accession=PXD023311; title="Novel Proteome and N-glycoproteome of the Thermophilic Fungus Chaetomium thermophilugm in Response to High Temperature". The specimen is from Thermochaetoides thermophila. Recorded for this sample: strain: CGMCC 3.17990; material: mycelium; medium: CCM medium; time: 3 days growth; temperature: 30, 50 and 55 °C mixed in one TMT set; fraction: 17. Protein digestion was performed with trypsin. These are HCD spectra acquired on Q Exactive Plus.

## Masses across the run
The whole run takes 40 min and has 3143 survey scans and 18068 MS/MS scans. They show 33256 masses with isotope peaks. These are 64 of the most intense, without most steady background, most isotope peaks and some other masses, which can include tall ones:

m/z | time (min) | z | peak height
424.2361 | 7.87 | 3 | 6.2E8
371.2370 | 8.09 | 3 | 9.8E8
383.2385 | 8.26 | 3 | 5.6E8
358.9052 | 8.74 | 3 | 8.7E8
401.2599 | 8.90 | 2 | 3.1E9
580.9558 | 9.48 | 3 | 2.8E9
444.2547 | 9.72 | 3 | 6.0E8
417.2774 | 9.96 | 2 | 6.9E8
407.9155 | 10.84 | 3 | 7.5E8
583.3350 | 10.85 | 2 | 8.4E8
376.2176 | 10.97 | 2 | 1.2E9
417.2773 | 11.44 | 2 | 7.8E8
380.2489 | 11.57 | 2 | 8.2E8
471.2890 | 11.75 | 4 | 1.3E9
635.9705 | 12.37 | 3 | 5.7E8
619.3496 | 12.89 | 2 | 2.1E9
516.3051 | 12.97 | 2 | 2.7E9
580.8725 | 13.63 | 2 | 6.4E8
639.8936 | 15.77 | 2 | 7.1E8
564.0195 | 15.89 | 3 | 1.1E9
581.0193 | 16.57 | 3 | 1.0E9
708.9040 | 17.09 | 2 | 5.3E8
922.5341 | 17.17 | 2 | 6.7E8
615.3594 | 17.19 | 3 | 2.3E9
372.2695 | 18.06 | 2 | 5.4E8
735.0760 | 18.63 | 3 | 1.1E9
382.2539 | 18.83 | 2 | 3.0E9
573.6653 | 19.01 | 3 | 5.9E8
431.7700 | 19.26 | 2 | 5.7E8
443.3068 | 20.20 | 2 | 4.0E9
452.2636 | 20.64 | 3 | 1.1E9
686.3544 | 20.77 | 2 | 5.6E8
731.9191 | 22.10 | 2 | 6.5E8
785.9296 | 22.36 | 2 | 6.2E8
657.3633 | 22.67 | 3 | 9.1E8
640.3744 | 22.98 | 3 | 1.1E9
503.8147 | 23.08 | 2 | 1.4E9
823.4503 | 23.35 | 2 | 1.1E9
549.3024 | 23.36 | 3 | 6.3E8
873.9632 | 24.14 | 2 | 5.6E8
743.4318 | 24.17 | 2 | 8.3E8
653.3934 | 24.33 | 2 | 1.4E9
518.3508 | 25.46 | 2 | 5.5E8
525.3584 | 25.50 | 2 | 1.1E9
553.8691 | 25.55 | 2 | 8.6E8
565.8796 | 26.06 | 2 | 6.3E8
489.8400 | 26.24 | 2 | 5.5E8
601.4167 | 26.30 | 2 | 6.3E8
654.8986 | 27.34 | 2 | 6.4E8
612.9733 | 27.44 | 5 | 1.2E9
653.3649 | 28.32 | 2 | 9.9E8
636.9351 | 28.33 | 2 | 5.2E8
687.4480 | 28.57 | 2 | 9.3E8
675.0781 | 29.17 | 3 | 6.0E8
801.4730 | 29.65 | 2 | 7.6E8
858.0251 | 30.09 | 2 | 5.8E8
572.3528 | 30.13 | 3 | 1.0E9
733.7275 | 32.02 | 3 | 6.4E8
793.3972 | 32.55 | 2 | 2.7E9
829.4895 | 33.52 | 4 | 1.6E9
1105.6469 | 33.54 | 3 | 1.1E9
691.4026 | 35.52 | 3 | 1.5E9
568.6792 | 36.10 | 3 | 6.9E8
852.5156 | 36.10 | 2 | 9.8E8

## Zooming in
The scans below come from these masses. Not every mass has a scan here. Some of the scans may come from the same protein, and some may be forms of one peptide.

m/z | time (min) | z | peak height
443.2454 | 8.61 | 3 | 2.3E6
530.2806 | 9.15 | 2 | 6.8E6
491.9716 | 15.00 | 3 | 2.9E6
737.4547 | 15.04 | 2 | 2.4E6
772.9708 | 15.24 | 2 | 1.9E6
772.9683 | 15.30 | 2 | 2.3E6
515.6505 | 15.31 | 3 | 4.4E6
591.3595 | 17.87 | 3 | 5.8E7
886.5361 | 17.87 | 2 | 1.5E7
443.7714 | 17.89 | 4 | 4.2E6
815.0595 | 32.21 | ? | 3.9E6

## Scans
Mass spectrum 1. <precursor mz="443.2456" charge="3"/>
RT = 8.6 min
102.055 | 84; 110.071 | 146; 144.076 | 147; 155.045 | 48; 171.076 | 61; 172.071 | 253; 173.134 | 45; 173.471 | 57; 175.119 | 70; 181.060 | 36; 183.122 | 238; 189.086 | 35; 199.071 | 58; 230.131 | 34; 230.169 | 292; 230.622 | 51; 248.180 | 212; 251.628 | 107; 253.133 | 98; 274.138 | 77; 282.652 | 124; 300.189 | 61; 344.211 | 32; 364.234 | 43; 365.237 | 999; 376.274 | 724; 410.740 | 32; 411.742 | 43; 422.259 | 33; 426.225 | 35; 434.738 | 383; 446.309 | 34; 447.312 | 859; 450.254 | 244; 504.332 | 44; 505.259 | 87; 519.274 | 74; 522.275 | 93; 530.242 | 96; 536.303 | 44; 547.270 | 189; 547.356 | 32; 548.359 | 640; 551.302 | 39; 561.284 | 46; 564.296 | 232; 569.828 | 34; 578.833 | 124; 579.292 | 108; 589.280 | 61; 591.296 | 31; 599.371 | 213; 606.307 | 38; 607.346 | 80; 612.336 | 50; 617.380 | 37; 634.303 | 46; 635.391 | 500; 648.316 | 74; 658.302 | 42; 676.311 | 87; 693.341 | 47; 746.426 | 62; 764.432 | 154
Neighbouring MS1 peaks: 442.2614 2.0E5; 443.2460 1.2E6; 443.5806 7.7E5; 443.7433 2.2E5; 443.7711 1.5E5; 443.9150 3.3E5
Annotation:
y1 +K(+229.16)	376.274
y2 +A	447.312
y3 +T	548.359
y4 +S	635.391
y5 +E	764.432
b1 +(+229.16)-N	344.211
b3 +GY	564.296
b4 +E	693.341
y4-H2O	617.380
y5-H2O	746.426
b3-NH3	547.270
b4-NH3	676.311
a3	536.303
E immonium	102.055
cleaved tag	230.169
Proposed sequence: (+229.16)-NGYESTAK(+229.16), probability 0.99

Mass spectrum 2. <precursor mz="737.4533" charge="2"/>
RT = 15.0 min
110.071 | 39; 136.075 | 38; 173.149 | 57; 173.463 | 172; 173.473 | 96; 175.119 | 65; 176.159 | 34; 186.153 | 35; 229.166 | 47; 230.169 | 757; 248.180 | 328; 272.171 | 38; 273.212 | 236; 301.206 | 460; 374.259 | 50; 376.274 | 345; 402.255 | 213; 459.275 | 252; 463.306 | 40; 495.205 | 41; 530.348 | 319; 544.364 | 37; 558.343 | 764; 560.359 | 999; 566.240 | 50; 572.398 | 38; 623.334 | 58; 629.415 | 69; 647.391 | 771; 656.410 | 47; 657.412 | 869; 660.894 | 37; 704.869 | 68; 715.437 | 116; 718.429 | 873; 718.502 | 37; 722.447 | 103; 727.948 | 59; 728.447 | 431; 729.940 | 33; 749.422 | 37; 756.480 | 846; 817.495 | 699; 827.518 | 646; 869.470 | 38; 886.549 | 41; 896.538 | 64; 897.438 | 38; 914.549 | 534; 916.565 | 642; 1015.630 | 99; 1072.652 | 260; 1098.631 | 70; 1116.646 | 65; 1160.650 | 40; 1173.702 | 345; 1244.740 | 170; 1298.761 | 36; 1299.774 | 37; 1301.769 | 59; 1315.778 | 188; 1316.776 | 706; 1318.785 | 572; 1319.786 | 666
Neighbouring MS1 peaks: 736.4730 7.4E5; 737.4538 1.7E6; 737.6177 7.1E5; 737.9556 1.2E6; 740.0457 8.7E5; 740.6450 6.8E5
Annotation:
y1 +K(+229.16)	376.274
y2 +S	463.306
y3 +P	560.359
y4 +S	647.391
y5 +A	718.429
y6 +V	817.495
y7 +V	916.565
y8 +V	1015.630
y9 +G	1072.652
y10 +T	1173.702
b1 +(+229.16)-A	301.206
b2 +T	402.255
b3 +G	459.275
b4 +V	558.343
b5 +V	657.412
b6 +V	756.480
b7 +A	827.518
b8 +S	914.549
b10 +PS	1098.631
b8-H2O	896.538
a1	273.212
a2	374.259
a4	530.348
a5	629.415
a8	886.549
p-H2O^2	728.447
cleaved tag	230.169
Proposed sequence: (+229.16)-ATGVVVASPSK(+229.16), probability 0.99

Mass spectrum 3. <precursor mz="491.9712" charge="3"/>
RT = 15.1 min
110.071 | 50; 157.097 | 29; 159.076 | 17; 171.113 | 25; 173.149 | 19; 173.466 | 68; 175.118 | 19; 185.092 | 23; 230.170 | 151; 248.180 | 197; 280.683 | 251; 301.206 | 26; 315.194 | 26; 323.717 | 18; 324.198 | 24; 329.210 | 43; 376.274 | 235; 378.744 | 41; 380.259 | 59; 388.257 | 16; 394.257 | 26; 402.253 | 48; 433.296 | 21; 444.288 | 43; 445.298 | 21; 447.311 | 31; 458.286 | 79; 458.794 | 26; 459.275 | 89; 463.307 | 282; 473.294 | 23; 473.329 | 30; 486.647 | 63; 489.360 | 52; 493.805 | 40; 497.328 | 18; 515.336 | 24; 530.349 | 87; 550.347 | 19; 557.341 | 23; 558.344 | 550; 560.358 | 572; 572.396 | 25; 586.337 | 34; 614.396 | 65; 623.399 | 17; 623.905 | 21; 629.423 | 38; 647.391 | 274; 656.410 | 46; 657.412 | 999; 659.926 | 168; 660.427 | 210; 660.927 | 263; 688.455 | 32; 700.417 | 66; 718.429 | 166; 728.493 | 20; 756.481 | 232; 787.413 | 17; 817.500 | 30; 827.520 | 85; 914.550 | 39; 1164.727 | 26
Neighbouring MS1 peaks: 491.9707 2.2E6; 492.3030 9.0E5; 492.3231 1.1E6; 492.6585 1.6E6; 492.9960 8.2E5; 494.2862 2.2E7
The same neutral mass as scan 2, at another charge and at about the same time. Recurring here: that scan's b7, b8, y1, y2, y3, y4, y5 and y6.
Annotation:
y1 +K(+229.16)	376.274
y2 +S	463.307
y3 +P	560.358
y3^2	280.683
y4 +S	647.391
y4^2	324.198
y5 +A	718.429
y6 +V	817.500
b1 +(+229.16)-A	301.206
b2 +T	402.253
b3 +G	459.275
b4 +V	558.344
b5 +V	657.412
b6 +V	756.481
b7 +A	827.520
b8 +S	914.550
y2-H2O	445.298
y4-H2O^2	315.194
y5-H2O	700.417
a4	530.349
internal-GV	157.097
internal-TG	159.076
internal-VA	171.113
internal-SP	185.092
cleaved tag	230.170
Proposed sequence: (+229.16)-ATGVVVASPSK(+229.16), probability 0.99

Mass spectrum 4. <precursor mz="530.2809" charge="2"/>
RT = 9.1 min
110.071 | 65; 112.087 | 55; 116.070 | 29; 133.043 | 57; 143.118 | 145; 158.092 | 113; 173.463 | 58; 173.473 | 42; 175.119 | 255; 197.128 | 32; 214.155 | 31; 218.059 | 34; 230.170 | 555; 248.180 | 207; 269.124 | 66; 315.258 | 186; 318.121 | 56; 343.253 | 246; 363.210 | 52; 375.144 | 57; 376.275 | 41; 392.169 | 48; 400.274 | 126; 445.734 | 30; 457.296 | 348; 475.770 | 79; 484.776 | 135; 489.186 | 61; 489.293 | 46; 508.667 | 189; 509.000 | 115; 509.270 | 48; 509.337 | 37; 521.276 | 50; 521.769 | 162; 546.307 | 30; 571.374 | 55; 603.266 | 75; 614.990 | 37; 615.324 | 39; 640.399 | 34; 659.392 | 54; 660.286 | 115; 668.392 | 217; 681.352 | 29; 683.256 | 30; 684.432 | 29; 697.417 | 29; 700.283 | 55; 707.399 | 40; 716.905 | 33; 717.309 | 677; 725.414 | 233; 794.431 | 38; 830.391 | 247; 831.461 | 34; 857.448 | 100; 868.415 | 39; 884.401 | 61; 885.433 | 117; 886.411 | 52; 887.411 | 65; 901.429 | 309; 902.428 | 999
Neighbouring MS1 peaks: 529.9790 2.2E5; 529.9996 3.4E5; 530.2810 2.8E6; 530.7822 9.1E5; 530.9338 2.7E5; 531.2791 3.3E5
Annotation:
y1 +R	175.119
y3 +GC(+57.02)	392.169
y5 +PN	603.266
y6 +G	660.286
y7 +G	717.309
b1 +(+229.16)-I	343.253
b2 +G	400.274
b3 +G	457.296
b5 +PN	668.392
b6 +G	725.414
y1-NH3	158.092
y2-NH3	318.121
y3-NH3	375.144
y4-NH3	489.186
y7-NH3	700.283
b6-H2O	707.399
b7-NH3	868.415
a1	315.258
a5	640.399
a6	697.417
p-H2O^2	521.276
p-NH3^2	521.769
internal-GC(+57.02)	218.059
internal-GPN	269.124
R-NH3 immonium	112.087
C(cam) immonium	133.043
cleaved tag	230.170
Proposed sequence: (+229.16)-IGGPNGC(+57.02)R, probability 0.99

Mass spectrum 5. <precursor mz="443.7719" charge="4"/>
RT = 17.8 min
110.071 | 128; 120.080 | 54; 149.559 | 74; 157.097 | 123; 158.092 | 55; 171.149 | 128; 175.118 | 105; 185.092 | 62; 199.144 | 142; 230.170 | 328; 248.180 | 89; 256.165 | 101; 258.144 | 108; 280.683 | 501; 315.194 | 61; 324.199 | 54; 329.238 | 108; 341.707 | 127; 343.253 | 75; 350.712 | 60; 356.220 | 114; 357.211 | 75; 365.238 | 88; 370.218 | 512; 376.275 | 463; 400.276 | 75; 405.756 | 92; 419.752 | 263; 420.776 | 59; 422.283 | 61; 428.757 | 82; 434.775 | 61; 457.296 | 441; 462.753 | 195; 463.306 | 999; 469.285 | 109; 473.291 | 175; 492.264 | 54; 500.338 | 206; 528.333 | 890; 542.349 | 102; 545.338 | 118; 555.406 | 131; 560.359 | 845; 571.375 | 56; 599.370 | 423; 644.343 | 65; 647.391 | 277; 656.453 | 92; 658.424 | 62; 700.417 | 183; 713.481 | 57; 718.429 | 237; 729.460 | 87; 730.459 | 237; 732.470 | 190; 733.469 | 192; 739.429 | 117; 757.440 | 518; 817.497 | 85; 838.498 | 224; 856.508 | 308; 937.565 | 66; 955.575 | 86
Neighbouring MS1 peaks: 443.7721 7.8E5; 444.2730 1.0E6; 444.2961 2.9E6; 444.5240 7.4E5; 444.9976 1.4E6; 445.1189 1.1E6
Against scan 2, the neutral mass is about 298.17 Da heavier. Shared peaks include that scan's y1, y2, y3, y4, y5 and y6. Shifted by that mass: scan 2's b1 to 599.370 (b5 here), b2 to 700.417 (b6 here), b3 to 757.440 (b7 here), b4 to 856.508 (b8 here), b5 to 955.575 (b9 here).
Annotation:
y1 +K(+229.16)	376.275
y2 +S	463.306
y3 +P	560.359
y3^2	280.683
y4 +S	647.391
y4^2	324.199
y5 +A	718.429
y6 +V	817.497
b1 +(+229.16)-V	329.238
b2 +A	400.276
b3 +G	457.296
b4 +A	528.333
b5 +A	599.370
b6 +T	700.417
b7 +G	757.440
b8 +V	856.508
b9 +V	955.575
y3-H2O	542.349
y4-H2O^2	315.194
y5-H2O^2	350.712
b7-H2O	739.429
b8-H2O	838.498
b9-H2O	937.565
a4	500.338
a5	571.375
internal-GV	157.097
internal-VV-CO	171.149
internal-SP	185.092
internal-VV	199.144
internal-GVV	256.165
internal-TGV	258.144
internal-TGVV	357.211
cleaved tag	230.170
Proposed sequence: (+229.16)-VAGAATGVVVASPSK(+229.16), probability 0.99

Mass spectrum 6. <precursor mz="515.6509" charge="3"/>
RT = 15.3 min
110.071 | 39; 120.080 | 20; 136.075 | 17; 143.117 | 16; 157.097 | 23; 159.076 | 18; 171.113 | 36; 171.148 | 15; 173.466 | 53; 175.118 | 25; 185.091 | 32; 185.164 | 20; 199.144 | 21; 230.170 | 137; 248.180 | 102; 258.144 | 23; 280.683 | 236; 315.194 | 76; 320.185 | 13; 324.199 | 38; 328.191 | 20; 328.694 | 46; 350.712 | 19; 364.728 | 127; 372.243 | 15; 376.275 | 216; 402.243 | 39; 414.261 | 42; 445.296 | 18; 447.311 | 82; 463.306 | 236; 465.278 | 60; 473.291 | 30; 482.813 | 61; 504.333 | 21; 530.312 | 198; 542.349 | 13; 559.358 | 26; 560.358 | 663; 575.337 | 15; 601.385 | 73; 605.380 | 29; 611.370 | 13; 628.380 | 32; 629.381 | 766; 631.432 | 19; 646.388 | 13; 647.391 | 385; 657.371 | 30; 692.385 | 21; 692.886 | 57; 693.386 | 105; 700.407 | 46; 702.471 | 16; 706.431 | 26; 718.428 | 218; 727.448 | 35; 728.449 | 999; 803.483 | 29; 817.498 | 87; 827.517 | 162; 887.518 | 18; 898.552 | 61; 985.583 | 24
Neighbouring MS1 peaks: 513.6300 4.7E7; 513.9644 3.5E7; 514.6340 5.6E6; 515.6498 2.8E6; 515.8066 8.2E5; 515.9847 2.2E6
Relative to scan 2, this peptide measures about 71.04 Da heavier. Recurring here: that scan's y1, y2, y3, y4, y5 and y6. Shifted by that mass: scan 2's b1 to 372.243 (b2 here), b2 to 473.291 (b3 here), b3 to 530.312 (b4 here), b4 to 629.381 (b5 here), b5 to 728.449 (b6 here).
Annotation:
y1 +K(+229.16)	376.275
y2 +S	463.306
y3 +P	560.358
y3^2	280.683
y4 +S	647.391
y4^2	324.199
y5 +A	718.428
y6 +V	817.498
b2 +(+229.16)-AA	372.243
b3 +T	473.291
b4 +G	530.312
b5 +V	629.381
b6 +V	728.449
b7 +V	827.517
b8 +A	898.552
b9 +S	985.583
y3-H2O	542.349
y4-H2O^2	315.194
y5-H2O^2	350.712
b5-H2O	611.370
a3	445.296
a5	601.385
internal-VA-CO	143.117
internal-GV	157.097
internal-TG	159.076
internal-VA	171.113
internal-VV-CO	171.148
internal-SP	185.091
internal-VV	199.144
internal-TGV	258.144
cleaved tag	230.170
Proposed sequence: (+229.16)-AATGVVVASPSK(+229.16), probability 0.99

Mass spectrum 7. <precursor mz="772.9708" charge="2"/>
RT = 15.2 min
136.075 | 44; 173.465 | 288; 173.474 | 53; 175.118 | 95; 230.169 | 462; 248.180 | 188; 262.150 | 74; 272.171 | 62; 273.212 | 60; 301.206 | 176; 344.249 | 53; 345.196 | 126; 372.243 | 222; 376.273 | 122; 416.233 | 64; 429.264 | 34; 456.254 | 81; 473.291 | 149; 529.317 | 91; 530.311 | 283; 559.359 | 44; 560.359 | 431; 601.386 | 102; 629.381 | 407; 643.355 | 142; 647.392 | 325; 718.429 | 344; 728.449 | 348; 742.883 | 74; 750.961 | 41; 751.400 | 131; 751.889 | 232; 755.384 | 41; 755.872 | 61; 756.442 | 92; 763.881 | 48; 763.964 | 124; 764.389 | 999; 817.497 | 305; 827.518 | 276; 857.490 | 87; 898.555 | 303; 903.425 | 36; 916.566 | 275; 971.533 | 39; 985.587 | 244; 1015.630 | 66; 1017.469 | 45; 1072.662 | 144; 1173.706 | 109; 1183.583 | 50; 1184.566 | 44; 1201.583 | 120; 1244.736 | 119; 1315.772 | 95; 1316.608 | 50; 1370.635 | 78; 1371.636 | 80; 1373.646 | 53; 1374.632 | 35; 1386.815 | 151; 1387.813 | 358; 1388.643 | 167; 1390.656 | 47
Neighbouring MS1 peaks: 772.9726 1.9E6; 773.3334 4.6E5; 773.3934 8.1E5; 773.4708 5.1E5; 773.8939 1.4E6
The same neutral mass as scan 6, in a different charge state and at about the same time. The peaks in common include that scan's b7, b8, b9, y1, y3, y4, y5 and y6.
Annotation:
y1 +K(+229.16)	376.273
y3 +PS	560.359
y4 +S	647.392
y5 +A	718.429
y6 +V	817.497
y7 +V	916.566
y8 +V	1015.630
y9 +G	1072.662
y10 +T	1173.706
y11 +A	1244.736
b1 +(+229.16)-A	301.206
b2 +A	372.243
b3 +T	473.291
b4 +G	530.311
b5 +V	629.381
b6 +V	728.449
b7 +V	827.518
b8 +A	898.555
b9 +S	985.587
a1	273.212
a2	344.249
a5	601.386
p-H2O^2	763.964
cleaved tag	230.169
Proposed sequence: (+229.16)-AATGVVVASPSK(+229.16), probability 0.99

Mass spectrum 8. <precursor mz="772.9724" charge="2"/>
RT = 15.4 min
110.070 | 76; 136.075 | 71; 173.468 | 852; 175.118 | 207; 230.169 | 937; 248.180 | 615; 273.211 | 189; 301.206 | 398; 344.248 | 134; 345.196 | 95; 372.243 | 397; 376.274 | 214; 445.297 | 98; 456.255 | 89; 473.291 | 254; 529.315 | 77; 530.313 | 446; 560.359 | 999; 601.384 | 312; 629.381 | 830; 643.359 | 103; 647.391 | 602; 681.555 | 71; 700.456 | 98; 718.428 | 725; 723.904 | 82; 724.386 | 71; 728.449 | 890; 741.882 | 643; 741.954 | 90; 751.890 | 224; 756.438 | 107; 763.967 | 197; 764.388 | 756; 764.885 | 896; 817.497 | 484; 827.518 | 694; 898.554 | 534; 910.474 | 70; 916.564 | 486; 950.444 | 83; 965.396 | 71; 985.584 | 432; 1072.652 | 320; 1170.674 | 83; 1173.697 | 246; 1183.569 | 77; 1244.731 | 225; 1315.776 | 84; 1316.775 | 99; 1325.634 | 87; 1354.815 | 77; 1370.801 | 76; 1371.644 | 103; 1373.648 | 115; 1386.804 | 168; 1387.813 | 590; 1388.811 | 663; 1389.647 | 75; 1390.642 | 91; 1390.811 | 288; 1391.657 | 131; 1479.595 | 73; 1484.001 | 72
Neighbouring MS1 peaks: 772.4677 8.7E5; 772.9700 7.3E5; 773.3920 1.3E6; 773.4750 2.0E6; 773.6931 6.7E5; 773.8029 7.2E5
Same neutral mass as scan 6, in a different charge state and at about the same time. Shared peaks include scan 6's b7, b8, b9, y1, y3, y4, y5 and y6.
Annotation:
y1 +K(+229.16)	376.274
y3 +PS	560.359
y4 +S	647.391
y5 +A	718.428
y6 +V	817.497
y7 +V	916.564
y9 +GV	1072.652
y10 +T	1173.697
y11 +A	1244.731
b1 +(+229.16)-A	301.206
b2 +A	372.243
b3 +T	473.291
b4 +G	530.313
b5 +V	629.381
b6 +V	728.449
b7 +V	827.518
b8 +A	898.554
b9 +S	985.584
a1	273.211
a2	344.248
a3	445.297
a5	601.384
a6	700.456
p-H2O^2	763.967
cleaved tag	230.169
Proposed sequence: (+229.16)-AATGVVVASPSK(+229.16), probability 0.99

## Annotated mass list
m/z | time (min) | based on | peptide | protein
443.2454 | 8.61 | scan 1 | (+229.16)-NGYESTAK(+229.16) | Glucoamylase (G0RZA2)
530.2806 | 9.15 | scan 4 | (+229.16)-IGGPNGC(+57.02)R | Glucoamylase (G0RZA2)
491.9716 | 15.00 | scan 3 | (+229.16)-ATGVVVASPSK(+229.16) | Glucoamylase (G0RZA2)
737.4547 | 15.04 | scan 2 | (+229.16)-ATGVVVASPSK(+229.16) | Glucoamylase (G0RZA2)
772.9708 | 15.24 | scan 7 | (+229.16)-AATGVVVASPSK(+229.16) | Glucoamylase (G0RZA2)
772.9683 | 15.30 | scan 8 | (+229.16)-AATGVVVASPSK(+229.16) | Glucoamylase (G0RZA2)
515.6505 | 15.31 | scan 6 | (+229.16)-AATGVVVASPSK(+229.16) | Glucoamylase (G0RZA2)
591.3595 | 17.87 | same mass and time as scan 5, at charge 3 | (+229.16)-VAGAATGVVVASPSK(+229.16) | Glucoamylase (G0RZA2)
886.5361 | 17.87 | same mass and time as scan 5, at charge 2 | (+229.16)-VAGAATGVVVASPSK(+229.16) | Glucoamylase (G0RZA2)
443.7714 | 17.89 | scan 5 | (+229.16)-VAGAATGVVVASPSK(+229.16) | Glucoamylase (G0RZA2)
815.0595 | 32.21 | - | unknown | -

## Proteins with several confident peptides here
- Scans 1, 2, 3, 4, 5, 6, 7 and 8: 5 peptides of Glucoamylase (CTHT_0002240, G0RZA2, Chaetomium thermophilum). These scans cover residues 87-109 and 212-219 of its 667 residues.